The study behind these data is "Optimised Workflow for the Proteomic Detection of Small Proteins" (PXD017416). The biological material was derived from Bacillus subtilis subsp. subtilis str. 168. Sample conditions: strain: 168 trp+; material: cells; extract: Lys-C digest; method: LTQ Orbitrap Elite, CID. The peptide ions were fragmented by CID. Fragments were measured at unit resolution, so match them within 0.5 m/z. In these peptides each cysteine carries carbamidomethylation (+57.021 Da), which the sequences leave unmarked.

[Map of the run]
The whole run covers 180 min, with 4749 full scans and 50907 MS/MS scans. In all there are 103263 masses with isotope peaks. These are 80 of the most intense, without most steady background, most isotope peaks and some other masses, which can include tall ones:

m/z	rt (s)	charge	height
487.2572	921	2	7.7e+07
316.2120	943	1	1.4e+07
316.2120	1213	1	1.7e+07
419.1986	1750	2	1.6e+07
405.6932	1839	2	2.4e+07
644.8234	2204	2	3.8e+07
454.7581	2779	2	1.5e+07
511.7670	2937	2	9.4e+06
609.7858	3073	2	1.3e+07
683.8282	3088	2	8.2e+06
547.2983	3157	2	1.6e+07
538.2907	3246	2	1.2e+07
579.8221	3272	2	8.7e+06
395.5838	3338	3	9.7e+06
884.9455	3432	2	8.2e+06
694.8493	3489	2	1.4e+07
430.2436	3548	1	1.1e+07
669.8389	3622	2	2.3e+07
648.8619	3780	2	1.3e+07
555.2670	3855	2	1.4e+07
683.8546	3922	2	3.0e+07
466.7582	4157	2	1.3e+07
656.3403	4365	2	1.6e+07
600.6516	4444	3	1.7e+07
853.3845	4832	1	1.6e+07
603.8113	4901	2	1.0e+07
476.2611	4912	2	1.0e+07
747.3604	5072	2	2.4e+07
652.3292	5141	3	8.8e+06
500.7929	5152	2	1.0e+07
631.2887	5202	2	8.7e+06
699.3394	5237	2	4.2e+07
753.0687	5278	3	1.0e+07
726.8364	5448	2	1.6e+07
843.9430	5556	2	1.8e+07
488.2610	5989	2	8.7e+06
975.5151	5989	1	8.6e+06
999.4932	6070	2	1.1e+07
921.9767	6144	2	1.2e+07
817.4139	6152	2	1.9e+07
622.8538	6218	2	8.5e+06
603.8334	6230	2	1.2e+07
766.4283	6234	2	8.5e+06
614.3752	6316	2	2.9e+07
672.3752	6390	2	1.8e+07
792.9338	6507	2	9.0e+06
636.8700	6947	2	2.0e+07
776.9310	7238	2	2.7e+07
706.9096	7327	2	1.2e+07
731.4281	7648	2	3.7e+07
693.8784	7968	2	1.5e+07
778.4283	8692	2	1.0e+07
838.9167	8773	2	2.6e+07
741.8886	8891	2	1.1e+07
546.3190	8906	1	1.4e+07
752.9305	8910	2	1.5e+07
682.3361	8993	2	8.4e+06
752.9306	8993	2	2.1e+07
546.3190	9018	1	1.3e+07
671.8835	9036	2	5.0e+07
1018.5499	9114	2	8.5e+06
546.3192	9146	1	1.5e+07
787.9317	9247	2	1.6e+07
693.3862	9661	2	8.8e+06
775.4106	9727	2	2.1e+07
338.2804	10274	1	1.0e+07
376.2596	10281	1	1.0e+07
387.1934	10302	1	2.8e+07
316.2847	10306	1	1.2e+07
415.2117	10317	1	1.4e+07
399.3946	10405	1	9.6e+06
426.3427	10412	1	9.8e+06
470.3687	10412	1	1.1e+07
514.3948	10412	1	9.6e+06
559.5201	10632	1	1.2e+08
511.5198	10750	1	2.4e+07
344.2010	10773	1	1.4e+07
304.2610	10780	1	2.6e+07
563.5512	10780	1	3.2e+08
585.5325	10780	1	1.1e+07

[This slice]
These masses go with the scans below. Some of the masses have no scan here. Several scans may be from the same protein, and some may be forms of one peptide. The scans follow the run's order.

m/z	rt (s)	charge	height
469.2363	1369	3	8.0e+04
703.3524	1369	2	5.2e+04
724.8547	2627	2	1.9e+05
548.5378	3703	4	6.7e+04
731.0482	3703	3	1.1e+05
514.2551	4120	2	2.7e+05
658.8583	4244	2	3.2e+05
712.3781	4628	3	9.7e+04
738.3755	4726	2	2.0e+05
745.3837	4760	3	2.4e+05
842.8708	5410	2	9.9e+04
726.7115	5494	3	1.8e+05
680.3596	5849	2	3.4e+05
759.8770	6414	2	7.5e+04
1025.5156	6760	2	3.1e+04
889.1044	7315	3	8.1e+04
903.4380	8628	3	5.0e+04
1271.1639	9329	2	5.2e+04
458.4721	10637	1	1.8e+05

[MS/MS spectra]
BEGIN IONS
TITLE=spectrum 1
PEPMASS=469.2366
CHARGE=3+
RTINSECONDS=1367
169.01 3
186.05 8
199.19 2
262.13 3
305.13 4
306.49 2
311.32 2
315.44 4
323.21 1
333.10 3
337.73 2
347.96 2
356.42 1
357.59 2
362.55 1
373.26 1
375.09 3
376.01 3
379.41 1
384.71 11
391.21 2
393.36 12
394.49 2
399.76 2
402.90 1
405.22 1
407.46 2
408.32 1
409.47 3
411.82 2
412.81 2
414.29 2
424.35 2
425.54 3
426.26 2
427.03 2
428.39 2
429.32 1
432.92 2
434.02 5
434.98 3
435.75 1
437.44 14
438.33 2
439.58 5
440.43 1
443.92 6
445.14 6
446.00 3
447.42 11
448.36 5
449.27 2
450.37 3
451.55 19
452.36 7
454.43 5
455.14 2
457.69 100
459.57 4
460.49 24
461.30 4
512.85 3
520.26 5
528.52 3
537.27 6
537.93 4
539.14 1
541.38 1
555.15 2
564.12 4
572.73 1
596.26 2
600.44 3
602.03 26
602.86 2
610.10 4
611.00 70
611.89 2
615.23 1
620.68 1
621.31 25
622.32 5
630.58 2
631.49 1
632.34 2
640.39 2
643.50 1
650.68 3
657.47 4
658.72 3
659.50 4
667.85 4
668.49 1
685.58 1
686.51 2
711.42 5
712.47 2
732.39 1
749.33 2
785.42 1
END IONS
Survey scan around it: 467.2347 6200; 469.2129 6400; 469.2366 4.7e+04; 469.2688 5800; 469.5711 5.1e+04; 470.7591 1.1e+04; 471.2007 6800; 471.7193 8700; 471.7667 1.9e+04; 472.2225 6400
Interpretation: ANFKPVQTEEDK (confidence 0.99)
Source protein: Asparagine synthetase [glutamine-hydrolyzing] 1 (asnB, P54420)
Peak annotations:
- 262.13: y2
- 520.26: y4
- 621.31: y5
- 749.33: y6
- 611.00: y10(2+)
- 186.05: b2
- 333.10: b3
- 657.47: b6
- 393.36: b7(2+)
- 602.03: y10-H2O(2+)
- 384.71: b7-NH3(2+) or b7-H2O(2+)
- 622.32: y5 13C

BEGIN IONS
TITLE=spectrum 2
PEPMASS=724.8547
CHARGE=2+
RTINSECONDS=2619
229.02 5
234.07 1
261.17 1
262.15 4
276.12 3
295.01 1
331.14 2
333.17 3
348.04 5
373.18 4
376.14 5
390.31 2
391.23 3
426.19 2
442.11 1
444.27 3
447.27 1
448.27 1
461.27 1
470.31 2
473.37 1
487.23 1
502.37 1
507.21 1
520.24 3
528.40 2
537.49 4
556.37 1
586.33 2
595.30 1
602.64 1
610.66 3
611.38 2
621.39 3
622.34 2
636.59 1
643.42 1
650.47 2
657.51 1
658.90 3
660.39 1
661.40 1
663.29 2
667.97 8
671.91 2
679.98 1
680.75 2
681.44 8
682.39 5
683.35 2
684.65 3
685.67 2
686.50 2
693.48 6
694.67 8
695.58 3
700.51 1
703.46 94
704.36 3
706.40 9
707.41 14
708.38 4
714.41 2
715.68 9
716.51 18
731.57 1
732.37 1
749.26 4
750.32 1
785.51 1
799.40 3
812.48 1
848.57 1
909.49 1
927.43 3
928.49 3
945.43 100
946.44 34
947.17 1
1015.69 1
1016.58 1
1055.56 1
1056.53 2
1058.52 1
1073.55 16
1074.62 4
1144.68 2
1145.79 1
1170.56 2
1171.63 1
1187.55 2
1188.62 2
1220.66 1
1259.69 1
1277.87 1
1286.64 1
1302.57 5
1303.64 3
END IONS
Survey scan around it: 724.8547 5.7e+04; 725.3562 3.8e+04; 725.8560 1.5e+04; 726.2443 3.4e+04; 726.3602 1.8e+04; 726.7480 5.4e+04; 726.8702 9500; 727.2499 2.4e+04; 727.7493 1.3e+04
Relative to scan 1, this peptide measures about 43.01 Da heavier. Shared peaks include scan 1's y2, y4, y5 and y6. Moved by the same mass: that scan's b2 to 229.02, b3 to 376.14.
Interpretation: [Carbamyl]-ANFKPVQTEEDK (confidence 0.90)
Source protein: Asparagine synthetase [glutamine-hydrolyzing] 1 (asnB, P54420)
Peak annotations:
- 262.15: y2
- 391.23: y3
- 520.24: y4
- 621.39: y5
- 749.26: y6
- 945.43: y8
- 1073.55: y9
- 537.49: y9(2+)
- 667.97: y11(2+)
- 229.02: b2
- 376.14: b3
- 1187.55: b10
- 1302.57: b11
- 373.18: y3-H2O
- 927.43: y8-H2O
- 928.49: y8-NH3
- 715.68: p-H2O(2+)
- 622.34: y5 13C
- 750.32: y6 13C
- 946.44: y8 13C
- 1074.62: y9 13C
- 1188.62: b10 13C
- 1303.64: b11 13C

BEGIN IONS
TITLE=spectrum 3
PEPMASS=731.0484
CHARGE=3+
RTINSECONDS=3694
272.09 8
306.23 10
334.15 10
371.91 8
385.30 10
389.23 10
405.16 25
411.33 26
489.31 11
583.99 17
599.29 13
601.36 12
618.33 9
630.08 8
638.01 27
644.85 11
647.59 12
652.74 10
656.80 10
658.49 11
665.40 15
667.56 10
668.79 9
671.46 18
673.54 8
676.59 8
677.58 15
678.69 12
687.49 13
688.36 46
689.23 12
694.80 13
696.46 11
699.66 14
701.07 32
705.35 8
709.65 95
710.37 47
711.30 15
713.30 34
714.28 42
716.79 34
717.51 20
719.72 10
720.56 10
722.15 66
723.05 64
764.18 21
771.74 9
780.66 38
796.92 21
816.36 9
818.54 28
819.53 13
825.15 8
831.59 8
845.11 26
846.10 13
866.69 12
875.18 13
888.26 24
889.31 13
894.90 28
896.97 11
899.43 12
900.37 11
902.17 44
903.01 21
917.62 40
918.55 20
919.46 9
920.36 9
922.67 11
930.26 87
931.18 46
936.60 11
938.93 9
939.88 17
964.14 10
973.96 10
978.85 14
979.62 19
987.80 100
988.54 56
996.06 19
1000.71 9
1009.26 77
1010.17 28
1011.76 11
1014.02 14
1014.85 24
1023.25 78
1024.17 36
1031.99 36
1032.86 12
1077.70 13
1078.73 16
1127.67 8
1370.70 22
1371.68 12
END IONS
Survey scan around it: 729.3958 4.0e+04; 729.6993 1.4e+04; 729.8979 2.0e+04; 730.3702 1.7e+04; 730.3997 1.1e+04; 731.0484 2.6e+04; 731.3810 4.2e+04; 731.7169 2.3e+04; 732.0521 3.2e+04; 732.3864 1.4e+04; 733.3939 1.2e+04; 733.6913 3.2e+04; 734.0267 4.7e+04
Interpretation: SLLERGCTPLQDRYIGNAK (confidence 0.99)
Source protein: Asparagine synthetase [glutamine-hydrolyzing] 1 (asnB, P54420)
Peak annotations:
- 389.23: y4
- 665.40: y6
- 936.60: y8
- 638.01: y11(2+)
- 688.36: y12(2+)
- 796.92: y14(2+)
- 875.18: y15(2+)
- 996.06: y17(2+)
- 599.29: b5
- 816.36: b7
- 917.62: b8
- 1127.67: b10
- 1370.70: b12
- 764.18: b13(2+)
- 902.17: b15(2+)
- 930.26: b16(2+)
- 987.80: b17(2+)
- 1023.25: b18(2+)
- 899.43: b8-H2O
- 918.55: b8 13C
- 1371.68: b12 13C

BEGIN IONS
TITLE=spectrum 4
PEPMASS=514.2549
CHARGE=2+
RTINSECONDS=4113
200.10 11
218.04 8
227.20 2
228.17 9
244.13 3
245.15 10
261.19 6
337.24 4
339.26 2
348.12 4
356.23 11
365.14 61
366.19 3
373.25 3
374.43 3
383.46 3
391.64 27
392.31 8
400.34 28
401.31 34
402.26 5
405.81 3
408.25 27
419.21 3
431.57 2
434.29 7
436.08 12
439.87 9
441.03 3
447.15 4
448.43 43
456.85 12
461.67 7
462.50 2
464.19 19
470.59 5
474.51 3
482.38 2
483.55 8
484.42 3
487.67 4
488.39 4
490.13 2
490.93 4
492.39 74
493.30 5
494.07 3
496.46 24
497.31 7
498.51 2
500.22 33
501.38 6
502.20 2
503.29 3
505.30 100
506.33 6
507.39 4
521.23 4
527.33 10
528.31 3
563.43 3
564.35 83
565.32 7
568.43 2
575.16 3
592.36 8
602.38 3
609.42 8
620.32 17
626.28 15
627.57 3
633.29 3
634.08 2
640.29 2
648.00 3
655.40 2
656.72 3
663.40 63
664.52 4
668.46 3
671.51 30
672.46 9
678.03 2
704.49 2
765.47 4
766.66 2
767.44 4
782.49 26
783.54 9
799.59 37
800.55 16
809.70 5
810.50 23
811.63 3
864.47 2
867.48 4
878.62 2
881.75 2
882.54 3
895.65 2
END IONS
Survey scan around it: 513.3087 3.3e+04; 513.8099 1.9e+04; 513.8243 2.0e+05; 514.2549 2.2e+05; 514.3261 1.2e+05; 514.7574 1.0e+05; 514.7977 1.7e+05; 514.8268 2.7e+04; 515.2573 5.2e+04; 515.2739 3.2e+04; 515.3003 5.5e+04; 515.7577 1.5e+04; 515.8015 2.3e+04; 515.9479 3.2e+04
Interpretation: CGFVGVFNK (confidence 0.99)
Source protein: Asparagine synthetase [glutamine-hydrolyzing] 1 (asnB, P54420)
Peak annotations:
- 261.19: y2
- 408.25: y3
- 564.35: y5
- 663.40: y6
- 810.50: y7
- 867.48: y8
- 218.04: b2
- 365.14: b3
- 464.19: b4
- 521.23: b5
- 620.32: b6
- 767.44: b7
- 244.13: y2-NH3
- 200.10: b2-H2O
- 503.29: b5-H2O
- 602.38: b6-H2O
- 864.47: b8-NH3
- 337.24: a3
- 505.30: p-H2O(2+)
- 366.19: b3 13C
- 565.32: y5 13C
- 664.52: y6 13C
- 811.63: y7 13C

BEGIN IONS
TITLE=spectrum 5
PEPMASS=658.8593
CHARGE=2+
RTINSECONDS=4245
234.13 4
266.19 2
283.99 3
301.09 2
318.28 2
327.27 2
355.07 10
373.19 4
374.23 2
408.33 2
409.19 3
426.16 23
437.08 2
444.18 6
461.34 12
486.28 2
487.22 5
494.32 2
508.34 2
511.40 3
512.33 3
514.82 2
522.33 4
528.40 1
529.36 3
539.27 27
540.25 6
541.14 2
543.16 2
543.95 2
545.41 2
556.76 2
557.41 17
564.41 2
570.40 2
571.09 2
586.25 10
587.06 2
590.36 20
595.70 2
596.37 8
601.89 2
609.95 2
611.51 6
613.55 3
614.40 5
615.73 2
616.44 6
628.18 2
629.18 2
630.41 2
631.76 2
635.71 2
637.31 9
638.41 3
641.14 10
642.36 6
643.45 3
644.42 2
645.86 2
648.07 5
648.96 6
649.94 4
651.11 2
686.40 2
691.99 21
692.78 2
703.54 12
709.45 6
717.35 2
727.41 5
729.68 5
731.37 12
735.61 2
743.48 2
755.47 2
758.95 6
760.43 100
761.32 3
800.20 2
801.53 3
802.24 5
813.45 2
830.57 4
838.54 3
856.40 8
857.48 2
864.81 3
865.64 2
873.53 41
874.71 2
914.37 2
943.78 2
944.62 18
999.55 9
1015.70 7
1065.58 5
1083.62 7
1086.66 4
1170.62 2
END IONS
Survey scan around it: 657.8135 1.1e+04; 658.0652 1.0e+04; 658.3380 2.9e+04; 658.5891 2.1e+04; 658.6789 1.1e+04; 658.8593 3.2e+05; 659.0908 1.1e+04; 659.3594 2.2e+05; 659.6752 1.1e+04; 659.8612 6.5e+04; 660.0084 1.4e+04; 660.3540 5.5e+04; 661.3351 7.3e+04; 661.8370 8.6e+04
Interpretation: ETAAALGIENISK (confidence 0.99)
Source protein: Asparagine synthetase [glutamine-hydrolyzing] 1 (asnB, P54420)
Peak annotations:
- 234.13: y2
- 461.34: y4
- 590.36: y5
- 703.54: y6
- 760.43: y7
- 873.53: y8
- 944.62: y9
- 1015.70: y10
- 508.34: y10(2+)
- 1086.66: y11
- 373.19: b4
- 444.18: b5
- 557.41: b6
- 614.40: b7
- 727.41: b8
- 856.40: b9
- 1083.62: b11
- 355.07: b4-H2O
- 426.16: b5-H2O
- 539.27: b6-H2O
- 596.37: b7-H2O
- 709.45: b8-H2O
- 838.54: b9-H2O
- 1065.58: b11-H2O
- 529.36: a6
- 540.25: b6-H2O 13C
- 761.32: y7 13C
- 857.48: b9 13C
- 874.71: y8 13C

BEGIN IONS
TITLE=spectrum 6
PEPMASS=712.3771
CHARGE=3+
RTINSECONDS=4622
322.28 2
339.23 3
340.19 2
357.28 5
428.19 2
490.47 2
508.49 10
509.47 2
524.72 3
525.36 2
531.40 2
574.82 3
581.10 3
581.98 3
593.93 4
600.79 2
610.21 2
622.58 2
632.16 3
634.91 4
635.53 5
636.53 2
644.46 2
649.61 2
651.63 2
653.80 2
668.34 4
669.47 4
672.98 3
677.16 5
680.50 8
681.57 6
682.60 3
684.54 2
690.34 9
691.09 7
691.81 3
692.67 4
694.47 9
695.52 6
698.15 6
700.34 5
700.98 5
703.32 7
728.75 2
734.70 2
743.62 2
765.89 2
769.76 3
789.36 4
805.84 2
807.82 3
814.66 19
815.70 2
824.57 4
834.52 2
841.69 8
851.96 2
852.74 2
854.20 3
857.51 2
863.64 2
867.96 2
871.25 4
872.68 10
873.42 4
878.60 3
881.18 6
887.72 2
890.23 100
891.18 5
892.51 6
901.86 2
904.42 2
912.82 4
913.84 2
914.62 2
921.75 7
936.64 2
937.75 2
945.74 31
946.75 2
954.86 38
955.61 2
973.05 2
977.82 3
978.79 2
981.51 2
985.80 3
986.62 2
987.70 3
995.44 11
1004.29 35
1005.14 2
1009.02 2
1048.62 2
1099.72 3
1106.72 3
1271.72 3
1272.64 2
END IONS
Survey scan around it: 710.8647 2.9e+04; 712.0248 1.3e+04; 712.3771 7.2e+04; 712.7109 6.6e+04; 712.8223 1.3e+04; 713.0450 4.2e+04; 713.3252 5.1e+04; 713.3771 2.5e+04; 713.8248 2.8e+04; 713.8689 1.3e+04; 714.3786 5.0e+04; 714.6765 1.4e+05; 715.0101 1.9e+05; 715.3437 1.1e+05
Interpretation: KVEPGSQFTIRPDGDITFK (confidence 0.99)
Source protein: Asparagine synthetase [glutamine-hydrolyzing] 1 (asnB, P54420)
Peak annotations:
- 508.49: y4
- 680.50: y6
- 892.51: y8
- 1048.62: y9
- 841.69: y15(2+)
- 890.23: y16(2+)
- 954.86: y17(2+)
- 1004.29: y18(2+)
- 357.28: b3
- 873.42: b8
- 814.66: b15(2+)
- 945.74: y17-H2O(2+)
- 995.44: b18(2+) or y18-H2O(2+)
- 509.47: y4 13C

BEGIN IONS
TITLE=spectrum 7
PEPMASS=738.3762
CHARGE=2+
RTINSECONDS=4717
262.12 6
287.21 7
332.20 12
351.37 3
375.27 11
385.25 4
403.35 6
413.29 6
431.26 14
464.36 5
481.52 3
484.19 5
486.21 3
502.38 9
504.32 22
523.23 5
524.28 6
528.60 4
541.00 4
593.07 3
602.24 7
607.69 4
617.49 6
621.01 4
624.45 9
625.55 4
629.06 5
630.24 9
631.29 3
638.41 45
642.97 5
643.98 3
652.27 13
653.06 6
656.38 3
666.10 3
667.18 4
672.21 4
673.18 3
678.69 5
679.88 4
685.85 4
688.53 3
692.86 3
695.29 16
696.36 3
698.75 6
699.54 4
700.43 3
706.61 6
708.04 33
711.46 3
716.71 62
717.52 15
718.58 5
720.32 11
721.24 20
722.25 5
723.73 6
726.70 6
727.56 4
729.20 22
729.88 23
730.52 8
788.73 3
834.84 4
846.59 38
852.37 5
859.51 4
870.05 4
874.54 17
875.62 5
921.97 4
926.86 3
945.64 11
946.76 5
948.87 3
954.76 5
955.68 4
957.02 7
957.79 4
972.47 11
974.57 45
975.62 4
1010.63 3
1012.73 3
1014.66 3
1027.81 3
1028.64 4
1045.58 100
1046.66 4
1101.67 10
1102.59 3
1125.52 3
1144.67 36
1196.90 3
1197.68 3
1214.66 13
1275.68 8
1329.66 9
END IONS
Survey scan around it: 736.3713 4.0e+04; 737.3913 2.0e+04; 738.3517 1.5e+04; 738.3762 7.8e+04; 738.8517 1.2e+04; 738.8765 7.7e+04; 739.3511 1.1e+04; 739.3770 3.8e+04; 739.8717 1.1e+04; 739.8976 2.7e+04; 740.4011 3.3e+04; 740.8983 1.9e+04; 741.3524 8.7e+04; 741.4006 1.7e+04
Interpretation: SLMVAQNDIEIDK (confidence 0.99)
Source protein: Asparagine synthetase [glutamine-hydrolyzing] 1 (asnB, P54420)
Peak annotations:
- 262.12: y2
- 375.27: y3
- 504.32: y4
- 617.49: y5
- 846.59: y7
- 974.57: y8
- 1045.58: y9
- 1144.67: y10
- 1275.68: y11
- 638.41: y11(2+)
- 695.29: y12(2+)
- 332.20: b3
- 431.26: b4
- 502.38: b5
- 630.24: b6
- 859.51: b8
- 972.47: b9
- 1101.67: b10
- 1214.66: b11
- 1329.66: b12
- 413.29: b4-H2O
- 1197.68: b11-NH3
- 403.35: a4
- 729.20: p-H2O(2+)
- 631.29: b6 13C
- 975.62: y8 13C
- 1046.66: y9 13C
- 1102.59: b10 13C

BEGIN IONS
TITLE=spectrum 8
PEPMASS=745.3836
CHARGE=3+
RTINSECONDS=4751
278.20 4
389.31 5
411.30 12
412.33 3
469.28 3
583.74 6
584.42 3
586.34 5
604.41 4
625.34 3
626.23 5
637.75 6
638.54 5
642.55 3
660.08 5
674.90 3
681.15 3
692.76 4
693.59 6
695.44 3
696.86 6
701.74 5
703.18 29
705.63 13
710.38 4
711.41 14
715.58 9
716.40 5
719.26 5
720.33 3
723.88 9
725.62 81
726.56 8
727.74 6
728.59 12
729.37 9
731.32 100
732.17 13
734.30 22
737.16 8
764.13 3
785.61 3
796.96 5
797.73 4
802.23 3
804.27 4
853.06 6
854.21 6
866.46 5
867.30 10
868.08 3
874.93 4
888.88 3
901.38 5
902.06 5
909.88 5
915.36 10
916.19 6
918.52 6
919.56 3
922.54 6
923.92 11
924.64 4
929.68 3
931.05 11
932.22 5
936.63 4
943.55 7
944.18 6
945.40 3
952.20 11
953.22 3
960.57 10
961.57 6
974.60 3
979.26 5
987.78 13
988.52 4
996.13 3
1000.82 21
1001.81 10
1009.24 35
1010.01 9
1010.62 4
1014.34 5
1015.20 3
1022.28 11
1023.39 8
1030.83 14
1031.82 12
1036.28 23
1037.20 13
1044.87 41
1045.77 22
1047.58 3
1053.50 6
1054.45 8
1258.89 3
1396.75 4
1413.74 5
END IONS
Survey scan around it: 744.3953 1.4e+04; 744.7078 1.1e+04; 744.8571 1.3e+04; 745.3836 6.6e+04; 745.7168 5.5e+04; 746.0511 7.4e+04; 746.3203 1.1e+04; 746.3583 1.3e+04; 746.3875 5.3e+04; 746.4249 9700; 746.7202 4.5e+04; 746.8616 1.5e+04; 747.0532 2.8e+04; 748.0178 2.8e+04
Compared with scan 3, this peptide measures about 43.01 Da heavier. Recurring here: that scan's y4, y8, y14(2+), y15(2+) and y17(2+). Shifted by that mass, divided by the ion's charge: scan 3's b8 to 960.57, b12 to 1413.74, b15(2+) to 923.92, b16(2+) to 952.20, b17(2+) to 1009.24.
Interpretation: [Carbamyl]-SLLERGCTPLQDRYIGNAK (confidence 0.85); else something unlisted (confidence 0.15)
Source protein: Asparagine synthetase [glutamine-hydrolyzing] 1 (asnB, P54420)
Peak annotations:
- 389.31: y4
- 411.30: y7(2+)
- 936.63: y8
- 796.96: y14(2+)
- 874.93: y15(2+)
- 996.13: y17(2+)
- 960.57: b8
- 1413.74: b12
- 867.30: b14(2+)
- 923.92: b15(2+)
- 952.20: b16(2+)
- 1009.24: b17(2+)
- 1044.87: b18(2+)
- 918.52: y8-H2O
- 625.34: b5-NH3
- 919.56: y8-H2O 13C
- 961.57: b8 13C

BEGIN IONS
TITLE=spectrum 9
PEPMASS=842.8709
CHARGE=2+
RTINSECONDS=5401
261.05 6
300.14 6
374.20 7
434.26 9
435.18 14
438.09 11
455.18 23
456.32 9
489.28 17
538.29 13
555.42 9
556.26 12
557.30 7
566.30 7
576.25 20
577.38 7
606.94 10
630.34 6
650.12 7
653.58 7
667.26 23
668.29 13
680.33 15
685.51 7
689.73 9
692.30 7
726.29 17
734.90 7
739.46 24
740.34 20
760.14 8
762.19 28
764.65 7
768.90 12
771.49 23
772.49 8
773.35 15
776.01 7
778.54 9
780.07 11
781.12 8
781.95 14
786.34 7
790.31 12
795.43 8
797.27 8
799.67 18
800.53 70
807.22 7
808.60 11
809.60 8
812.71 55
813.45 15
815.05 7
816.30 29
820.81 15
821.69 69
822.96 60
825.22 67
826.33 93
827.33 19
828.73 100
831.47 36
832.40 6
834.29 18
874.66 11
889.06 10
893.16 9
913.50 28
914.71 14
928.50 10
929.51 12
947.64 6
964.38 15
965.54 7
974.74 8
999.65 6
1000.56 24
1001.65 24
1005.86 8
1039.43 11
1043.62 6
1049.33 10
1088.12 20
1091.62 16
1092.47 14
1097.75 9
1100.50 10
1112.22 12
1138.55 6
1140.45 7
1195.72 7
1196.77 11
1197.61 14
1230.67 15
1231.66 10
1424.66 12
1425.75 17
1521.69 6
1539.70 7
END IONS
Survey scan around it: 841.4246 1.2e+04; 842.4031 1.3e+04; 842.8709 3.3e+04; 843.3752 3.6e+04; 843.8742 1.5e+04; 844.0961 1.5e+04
Interpretation: [Carbamyl]-TYFTESSSYSDINK (confidence 0.85); else something unlisted (confidence 0.15)
Source protein: Asparagine synthetase [glutamine-hydrolyzing] 1 (asnB, P54420)
Peak annotations:
- 261.05: y2
- 374.20: y3
- 489.28: y4
- 576.25: y5
- 739.46: y6
- 826.33: y7
- 913.50: y8
- 1000.56: y9
- 1230.67: y11
- 455.18: b3
- 556.26: b4
- 685.51: b5
- 1424.66: b12
- 538.29: b4-H2O
- 667.26: b5-H2O
- 928.50: b8-H2O
- 1521.69: b13-NH3
- 456.32: b3 13C
- 577.38: y5 13C
- 668.29: b5-H2O 13C
- 827.33: y7 13C
- 1231.66: y11 13C

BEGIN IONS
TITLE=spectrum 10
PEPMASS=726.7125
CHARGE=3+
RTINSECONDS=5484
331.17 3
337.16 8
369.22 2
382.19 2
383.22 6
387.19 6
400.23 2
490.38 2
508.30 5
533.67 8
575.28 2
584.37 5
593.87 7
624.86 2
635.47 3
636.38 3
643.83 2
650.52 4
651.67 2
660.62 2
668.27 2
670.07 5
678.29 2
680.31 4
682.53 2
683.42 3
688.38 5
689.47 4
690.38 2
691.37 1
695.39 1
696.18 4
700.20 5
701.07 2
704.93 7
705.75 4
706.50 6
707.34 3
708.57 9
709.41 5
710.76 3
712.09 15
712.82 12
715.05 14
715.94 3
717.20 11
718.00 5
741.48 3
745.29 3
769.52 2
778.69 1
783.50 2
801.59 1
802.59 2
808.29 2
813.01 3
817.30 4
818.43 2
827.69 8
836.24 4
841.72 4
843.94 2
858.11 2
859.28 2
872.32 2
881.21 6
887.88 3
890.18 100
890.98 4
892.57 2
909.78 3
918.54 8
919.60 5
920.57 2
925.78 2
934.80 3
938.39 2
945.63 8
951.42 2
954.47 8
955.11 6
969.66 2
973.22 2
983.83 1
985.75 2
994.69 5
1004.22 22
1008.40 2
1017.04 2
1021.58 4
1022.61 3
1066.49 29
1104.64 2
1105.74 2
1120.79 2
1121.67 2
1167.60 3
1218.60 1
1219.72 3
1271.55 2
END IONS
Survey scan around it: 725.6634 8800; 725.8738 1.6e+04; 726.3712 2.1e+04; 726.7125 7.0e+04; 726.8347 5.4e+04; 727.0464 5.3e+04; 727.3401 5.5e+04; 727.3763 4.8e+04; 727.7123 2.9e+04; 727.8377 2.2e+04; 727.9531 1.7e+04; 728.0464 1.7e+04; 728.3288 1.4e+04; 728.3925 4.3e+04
Relative to scan 6, the neutral mass is about 43.01 Da heavier. The peaks in common include scan 6's y4, y6, y16(2+), y17(2+) and y18(2+). Shifted by that mass: that scan's b3 to 400.23.
Interpretation: [Carbamyl]-KVEPGSQFTIRPDGDITFK (confidence 0.50); else K[Carbamyl]VEPGSQFTIRPDGDITFK (confidence 0.35)
Source protein: Asparagine synthetase [glutamine-hydrolyzing] 1 (asnB, P54420)
Peak annotations (top candidate):
- 508.30: y4
- 680.31: y6
- 813.01: y14(2+)
- 890.18: y16(2+)
- 954.47: y17(2+)
- 1004.22: y18(2+)
- 400.23: b3
- 383.22: b3-NH3

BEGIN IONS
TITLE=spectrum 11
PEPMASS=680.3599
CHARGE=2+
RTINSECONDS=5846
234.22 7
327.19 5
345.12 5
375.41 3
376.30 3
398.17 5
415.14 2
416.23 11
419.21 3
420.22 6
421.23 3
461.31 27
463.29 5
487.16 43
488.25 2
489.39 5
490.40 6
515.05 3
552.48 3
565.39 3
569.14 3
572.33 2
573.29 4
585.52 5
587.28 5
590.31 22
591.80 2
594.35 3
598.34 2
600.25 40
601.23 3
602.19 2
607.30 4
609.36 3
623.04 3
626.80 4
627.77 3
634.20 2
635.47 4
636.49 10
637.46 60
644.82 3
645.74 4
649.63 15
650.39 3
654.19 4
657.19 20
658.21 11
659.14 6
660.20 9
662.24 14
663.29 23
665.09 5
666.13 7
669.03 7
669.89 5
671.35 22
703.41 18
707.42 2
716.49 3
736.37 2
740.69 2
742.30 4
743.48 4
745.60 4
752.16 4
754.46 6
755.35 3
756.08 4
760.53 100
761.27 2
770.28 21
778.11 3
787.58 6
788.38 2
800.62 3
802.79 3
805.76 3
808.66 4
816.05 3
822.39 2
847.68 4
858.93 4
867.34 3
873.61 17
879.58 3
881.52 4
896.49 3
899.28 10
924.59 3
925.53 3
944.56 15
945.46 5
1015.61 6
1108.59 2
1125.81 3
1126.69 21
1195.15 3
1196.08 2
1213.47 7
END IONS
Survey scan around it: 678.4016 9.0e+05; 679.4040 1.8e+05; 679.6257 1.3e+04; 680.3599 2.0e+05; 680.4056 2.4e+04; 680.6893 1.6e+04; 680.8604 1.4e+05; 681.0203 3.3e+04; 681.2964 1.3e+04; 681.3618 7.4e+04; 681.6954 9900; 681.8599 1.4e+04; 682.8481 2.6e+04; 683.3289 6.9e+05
Relative to scan 5, the neutral mass is about 43.00 Da heavier. Shared peaks include that scan's y2, y4, y5, y6, y7, y8, y9 and y10. Moved by the same mass: scan 5's b4 to 416.23, b5 to 487.16, b6 to 600.25, b7 to 657.19, b8 to 770.28.
Interpretation: [Carbamyl]-ETAAALGIENISK (confidence 0.90)
Source protein: Asparagine synthetase [glutamine-hydrolyzing] 1 (asnB, P54420)
Peak annotations:
- 234.22: y2
- 461.31: y4
- 590.31: y5
- 703.41: y6
- 760.53: y7
- 873.61: y8
- 944.56: y9
- 1015.61: y10
- 345.12: b3
- 416.23: b4
- 487.16: b5
- 600.25: b6
- 657.19: b7
- 770.28: b8
- 899.28: b9
- 1126.69: b11
- 573.29: y5-NH3
- 327.19: b3-H2O
- 398.17: b4-H2O
- 881.52: b9-H2O
- 1108.59: b11-H2O
- 671.35: p-H2O(2+)
- 488.25: b5 13C
- 601.23: b6 13C
- 658.21: b7 13C
- 945.46: y9 13C

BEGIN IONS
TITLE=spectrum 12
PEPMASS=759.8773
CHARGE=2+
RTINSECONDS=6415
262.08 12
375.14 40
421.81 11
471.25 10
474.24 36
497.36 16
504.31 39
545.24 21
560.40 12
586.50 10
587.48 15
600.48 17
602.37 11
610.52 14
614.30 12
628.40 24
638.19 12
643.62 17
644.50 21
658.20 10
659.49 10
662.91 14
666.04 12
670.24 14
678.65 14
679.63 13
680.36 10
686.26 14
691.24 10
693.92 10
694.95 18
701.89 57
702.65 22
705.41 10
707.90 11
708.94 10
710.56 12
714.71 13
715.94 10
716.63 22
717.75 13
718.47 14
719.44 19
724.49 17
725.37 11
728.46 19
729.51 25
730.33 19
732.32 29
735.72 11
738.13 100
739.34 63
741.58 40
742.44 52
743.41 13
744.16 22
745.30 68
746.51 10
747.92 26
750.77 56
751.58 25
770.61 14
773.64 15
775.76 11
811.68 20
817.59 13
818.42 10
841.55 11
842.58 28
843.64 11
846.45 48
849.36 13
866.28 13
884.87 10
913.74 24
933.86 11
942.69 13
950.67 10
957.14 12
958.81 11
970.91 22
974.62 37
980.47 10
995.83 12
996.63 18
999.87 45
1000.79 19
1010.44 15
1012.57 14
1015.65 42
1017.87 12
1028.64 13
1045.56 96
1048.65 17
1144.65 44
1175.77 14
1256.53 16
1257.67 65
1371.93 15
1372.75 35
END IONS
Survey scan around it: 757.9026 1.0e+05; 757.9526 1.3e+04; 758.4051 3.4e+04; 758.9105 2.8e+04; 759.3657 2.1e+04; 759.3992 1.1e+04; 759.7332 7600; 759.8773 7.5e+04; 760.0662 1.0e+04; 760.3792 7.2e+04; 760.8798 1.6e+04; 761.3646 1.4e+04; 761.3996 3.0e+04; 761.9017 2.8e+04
Compared with scan 7, the neutral mass is about 43.00 Da heavier. Shared peaks include scan 7's y2, y4, y7, y8, y9, y10 and y12(2+). Moved by the same mass: that scan's b4 to 474.24, b5 to 545.24, b9 to 1015.65, b11 to 1257.67, b12 to 1372.75.
Interpretation: [Carbamyl]-SLMVAQNDIEIDK (confidence 0.85); else something unlisted (confidence 0.15)
Source protein: Asparagine synthetase [glutamine-hydrolyzing] 1 (asnB, P54420)
Peak annotations:
- 262.08: y2
- 504.31: y4
- 732.32: y6
- 846.45: y7
- 974.62: y8
- 1045.56: y9
- 1144.65: y10
- 694.95: y12(2+)
- 474.24: b4
- 545.24: b5
- 1015.65: b9
- 1257.67: b11
- 1372.75: b12
- 375.14: b3 or y3
- 750.77: p-H2O(2+)

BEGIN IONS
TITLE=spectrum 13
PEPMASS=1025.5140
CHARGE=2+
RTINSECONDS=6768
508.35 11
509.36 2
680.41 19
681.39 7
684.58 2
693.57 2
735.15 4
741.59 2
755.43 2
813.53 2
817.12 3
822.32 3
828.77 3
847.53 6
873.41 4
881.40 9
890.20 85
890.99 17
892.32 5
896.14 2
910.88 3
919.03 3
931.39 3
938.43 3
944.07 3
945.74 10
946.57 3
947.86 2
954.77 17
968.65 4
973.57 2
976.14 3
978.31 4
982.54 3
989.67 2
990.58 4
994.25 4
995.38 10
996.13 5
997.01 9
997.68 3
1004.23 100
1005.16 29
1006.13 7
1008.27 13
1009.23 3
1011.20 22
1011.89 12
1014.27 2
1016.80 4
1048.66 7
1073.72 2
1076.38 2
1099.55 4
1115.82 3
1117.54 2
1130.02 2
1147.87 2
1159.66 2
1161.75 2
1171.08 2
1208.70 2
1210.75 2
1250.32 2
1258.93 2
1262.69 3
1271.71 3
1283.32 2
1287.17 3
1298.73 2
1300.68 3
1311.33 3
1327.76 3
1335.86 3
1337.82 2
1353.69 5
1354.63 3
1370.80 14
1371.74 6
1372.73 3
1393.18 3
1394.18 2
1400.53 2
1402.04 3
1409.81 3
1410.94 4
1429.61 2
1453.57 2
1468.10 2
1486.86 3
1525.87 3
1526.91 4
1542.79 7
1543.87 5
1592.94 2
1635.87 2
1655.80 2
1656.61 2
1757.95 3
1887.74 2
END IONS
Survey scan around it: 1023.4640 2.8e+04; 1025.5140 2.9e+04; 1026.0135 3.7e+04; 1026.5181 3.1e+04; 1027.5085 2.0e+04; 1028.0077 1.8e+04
Against scan 6, the neutral mass is about 85.10 Da lighter. Shared peaks include that scan's y4, y6, y9, y16(2+) and y17(2+).
Interpretation: [Carbamyl]-VEPGSQFTIRPDGDITFK (confidence 0.85); else something unlisted (confidence 0.15)
Source protein: Asparagine synthetase [glutamine-hydrolyzing] 1 (asnB, P54420)
Peak annotations:
- 508.35: y4
- 680.41: y6
- 1048.66: y9
- 1161.75: y10
- 1262.69: y11
- 890.20: y16(2+)
- 954.77: y17(2+)
- 1370.80: b12
- 1542.79: b14
- 1655.80: b15
- 945.74: y17-H2O(2+)
- 1353.69: b12-NH3
- 509.36: y4 13C
- 681.39: y6 13C
- 1354.63: b12-NH3 13C
- 1371.74: b12 13C
- 1543.87: b14 13C
- 1656.61: b15 13C

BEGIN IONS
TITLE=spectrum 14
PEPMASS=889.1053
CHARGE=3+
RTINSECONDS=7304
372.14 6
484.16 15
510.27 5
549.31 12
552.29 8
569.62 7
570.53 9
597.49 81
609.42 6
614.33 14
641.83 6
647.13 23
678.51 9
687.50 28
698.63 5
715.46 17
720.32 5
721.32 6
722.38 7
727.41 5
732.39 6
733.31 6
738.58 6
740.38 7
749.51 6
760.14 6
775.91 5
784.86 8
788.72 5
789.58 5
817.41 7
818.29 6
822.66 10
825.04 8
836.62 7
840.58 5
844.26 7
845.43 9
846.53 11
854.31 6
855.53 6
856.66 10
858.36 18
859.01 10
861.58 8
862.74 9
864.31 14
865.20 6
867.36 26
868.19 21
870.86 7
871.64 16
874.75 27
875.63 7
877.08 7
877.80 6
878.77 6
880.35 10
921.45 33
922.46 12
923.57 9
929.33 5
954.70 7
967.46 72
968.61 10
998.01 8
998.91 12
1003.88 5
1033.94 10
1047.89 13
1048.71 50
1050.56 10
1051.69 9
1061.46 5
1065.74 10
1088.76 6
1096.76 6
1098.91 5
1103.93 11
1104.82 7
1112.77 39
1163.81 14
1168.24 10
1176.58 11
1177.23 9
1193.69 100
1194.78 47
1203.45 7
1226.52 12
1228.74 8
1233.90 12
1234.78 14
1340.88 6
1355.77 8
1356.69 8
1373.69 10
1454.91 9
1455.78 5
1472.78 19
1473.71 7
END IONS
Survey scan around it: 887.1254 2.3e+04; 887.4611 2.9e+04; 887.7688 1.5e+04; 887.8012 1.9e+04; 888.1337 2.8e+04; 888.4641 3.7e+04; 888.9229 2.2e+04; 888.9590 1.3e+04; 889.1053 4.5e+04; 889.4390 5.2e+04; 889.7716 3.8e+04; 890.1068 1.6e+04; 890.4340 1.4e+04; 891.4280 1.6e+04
Interpretation: EALQQYMSFQFVPEPSTLDAHVK (confidence 0.99)
Source protein: Asparagine synthetase [glutamine-hydrolyzing] 1 (asnB, P54420)
Peak annotations:
- 967.46: y9
- 1193.69: y11
- 597.49: y11(2+)
- 647.13: y12(2+)
- 720.32: y13(2+)
- 858.36: y15(2+)
- 1048.71: y18(2+)
- 1112.77: y19(2+)
- 822.66: y21(3+)
- 733.31: b6
- 864.31: b7
- 1226.52: b10
- 1373.69: b11
- 687.50: b11(2+)
- 1472.78: b12
- 678.51: b11-H2O(2+)
- 1176.58: y20(2+) or y11-NH3
- 865.20: b7 13C
- 968.61: y9 13C
- 1194.78: y11 13C
- 1473.71: b12 13C

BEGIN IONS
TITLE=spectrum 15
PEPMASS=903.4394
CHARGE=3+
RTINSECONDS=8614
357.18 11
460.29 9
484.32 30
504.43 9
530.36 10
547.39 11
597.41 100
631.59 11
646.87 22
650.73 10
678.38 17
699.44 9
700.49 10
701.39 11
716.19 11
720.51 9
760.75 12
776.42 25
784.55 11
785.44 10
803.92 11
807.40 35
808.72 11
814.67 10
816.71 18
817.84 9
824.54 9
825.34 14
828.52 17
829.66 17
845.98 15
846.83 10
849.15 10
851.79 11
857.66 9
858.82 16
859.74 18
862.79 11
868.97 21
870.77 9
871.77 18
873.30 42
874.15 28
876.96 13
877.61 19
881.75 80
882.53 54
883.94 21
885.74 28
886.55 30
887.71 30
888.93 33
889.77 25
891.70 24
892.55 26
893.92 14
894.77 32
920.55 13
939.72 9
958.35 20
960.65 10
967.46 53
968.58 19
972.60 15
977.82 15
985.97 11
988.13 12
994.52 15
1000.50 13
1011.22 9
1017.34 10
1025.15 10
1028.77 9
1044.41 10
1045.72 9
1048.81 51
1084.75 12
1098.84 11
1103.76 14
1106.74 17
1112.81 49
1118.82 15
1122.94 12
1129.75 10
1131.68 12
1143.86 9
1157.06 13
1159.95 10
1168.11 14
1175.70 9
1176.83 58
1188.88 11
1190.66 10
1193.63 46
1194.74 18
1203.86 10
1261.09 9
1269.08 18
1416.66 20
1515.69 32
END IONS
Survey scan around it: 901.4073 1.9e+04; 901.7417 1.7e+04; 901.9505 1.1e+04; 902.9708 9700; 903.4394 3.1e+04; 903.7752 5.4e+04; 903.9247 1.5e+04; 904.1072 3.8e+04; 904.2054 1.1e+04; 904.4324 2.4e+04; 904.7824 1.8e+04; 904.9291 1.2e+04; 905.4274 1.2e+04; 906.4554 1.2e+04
Against scan 14, this peptide measures about 43.00 Da heavier. Shared peaks include that scan's y9, y11, y11(2+), y12(2+), y13(2+), y18(2+) and y19(2+). Shifted by that mass: scan 14's b6 to 776.42, b11 to 1416.66, b12 to 1515.69.
Interpretation: [Carbamyl]-EALQQYMSFQFVPEPSTLDAHVK (confidence 0.85); else something unlisted (confidence 0.15)
Source protein: Asparagine synthetase [glutamine-hydrolyzing] 1 (asnB, P54420)
Peak annotations:
- 967.46: y9
- 484.32: y9(2+)
- 1193.63: y11
- 597.41: y11(2+)
- 646.87: y12(2+)
- 720.51: y13(2+)
- 784.55: y14(2+)
- 1048.81: y18(2+)
- 1112.81: y19(2+)
- 1176.83: y20(2+)
- 357.18: b3
- 776.42: b6
- 994.52: b8
- 1416.66: b11
- 1515.69: b12
- 968.58: y9 13C
- 1194.74: y11 13C

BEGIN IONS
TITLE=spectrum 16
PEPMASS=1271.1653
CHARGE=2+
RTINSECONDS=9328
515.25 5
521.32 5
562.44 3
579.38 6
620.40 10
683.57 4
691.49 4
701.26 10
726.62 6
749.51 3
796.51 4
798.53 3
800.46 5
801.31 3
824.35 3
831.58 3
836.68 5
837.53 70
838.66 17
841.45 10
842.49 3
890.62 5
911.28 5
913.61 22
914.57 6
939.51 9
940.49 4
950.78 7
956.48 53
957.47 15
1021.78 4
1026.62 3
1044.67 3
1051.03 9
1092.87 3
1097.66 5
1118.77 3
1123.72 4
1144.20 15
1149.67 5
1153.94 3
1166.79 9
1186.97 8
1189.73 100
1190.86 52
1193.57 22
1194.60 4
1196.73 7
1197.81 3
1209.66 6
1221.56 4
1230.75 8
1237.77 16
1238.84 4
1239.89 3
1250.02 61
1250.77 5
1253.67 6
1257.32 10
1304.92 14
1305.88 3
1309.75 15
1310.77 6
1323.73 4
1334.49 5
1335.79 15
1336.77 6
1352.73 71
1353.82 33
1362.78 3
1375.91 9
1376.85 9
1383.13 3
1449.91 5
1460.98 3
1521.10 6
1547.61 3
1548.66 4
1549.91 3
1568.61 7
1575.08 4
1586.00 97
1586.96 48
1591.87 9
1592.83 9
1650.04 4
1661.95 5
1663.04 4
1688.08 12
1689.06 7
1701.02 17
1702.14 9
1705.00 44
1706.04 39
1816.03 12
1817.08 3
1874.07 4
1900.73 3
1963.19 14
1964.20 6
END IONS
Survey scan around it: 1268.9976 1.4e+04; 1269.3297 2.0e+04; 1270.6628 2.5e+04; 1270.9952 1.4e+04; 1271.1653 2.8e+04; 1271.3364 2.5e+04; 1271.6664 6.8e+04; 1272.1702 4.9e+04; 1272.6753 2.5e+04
Interpretation: [Carbamyl]-IVWHFDDPLADPAAIPLYFVAK (confidence 0.75); else something unlisted (confidence 0.25)
Source protein: Asparagine synthetase [glutamine-hydrolyzing] 1 (asnB, P54420), if the peptide is right
Peak annotations:
- 837.53: y7
- 950.78: y8
- 1021.78: y9
- 1092.87: y10
- 1189.73: y11
- 1304.92: y12
- 1375.91: y13
- 1586.00: y15
- 1701.02: y16
- 1816.03: y17
- 1963.19: y18
- 1051.03: y19(2+)
- 1193.57: y21(2+)
- 579.38: b4
- 841.45: b6
- 956.48: b7
- 1166.79: b9
- 1237.77: b10
- 1352.73: b11
- 1449.91: b12
- 1591.87: b14
- 1705.00: b15
- 939.51: b7-NH3
- 1209.66: a10
- 838.66: y7 13C
- 842.49: b6 13C
- 940.49: b7-NH3 13C
- 957.47: b7 13C
- 1190.86: y11 13C
- 1238.84: b10 13C
- 1305.88: y12 13C
- 1353.82: b11 13C
- 1376.85: y13 13C
- 1586.96: y15 13C
- 1592.83: b14 13C
- 1702.14: y16 13C
- 1706.04: b15 13C
- 1817.08: y17 13C
- 1964.20: y18 13C

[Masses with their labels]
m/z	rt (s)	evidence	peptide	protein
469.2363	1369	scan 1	ANFKPVQTEEDK	asnB
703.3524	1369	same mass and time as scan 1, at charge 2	ANFKPVQTEEDK	asnB
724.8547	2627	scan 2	[Carbamyl]-ANFKPVQTEEDK	asnB
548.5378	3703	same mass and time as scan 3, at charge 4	SLLERGCTPLQDRYIGNAK	asnB
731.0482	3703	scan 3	SLLERGCTPLQDRYIGNAK	asnB
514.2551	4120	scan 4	CGFVGVFNK	asnB
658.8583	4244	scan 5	ETAAALGIENISK	asnB
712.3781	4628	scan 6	KVEPGSQFTIRPDGDITFK	asnB
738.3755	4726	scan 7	SLMVAQNDIEIDK	asnB
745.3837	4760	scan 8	[Carbamyl]-SLLERGCTPLQDRYIGNAK	asnB
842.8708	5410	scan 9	[Carbamyl]-TYFTESSSYSDINK	asnB
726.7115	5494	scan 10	[Carbamyl]-KVEPGSQFTIRPDGDITFK (site uncertain)	asnB
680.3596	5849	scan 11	[Carbamyl]-ETAAALGIENISK	asnB
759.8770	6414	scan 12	[Carbamyl]-SLMVAQNDIEIDK	asnB
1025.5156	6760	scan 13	[Carbamyl]-VEPGSQFTIRPDGDITFK	asnB
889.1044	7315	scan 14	EALQQYMSFQFVPEPSTLDAHVK	asnB
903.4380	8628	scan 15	[Carbamyl]-EALQQYMSFQFVPEPSTLDAHVK	asnB
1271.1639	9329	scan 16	[Carbamyl]-IVWHFDDPLADPAAIPLYFVAK (uncertain)	asnB, if the peptide is right
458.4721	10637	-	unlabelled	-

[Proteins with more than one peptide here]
- Scans 1, 2, 3, 4, 5, 6, 7, 8, 9, 10, 11, 12, 13, 14 and 15: 9 peptides of Asparagine synthetase [glutamine-hydrolyzing] 1 (asnB, P54420). These scans cover residues 2-10, 166-220, 225-236, 303-315, 410-428 and 454-467 of its 632 residues. Scan 16 may belong here too.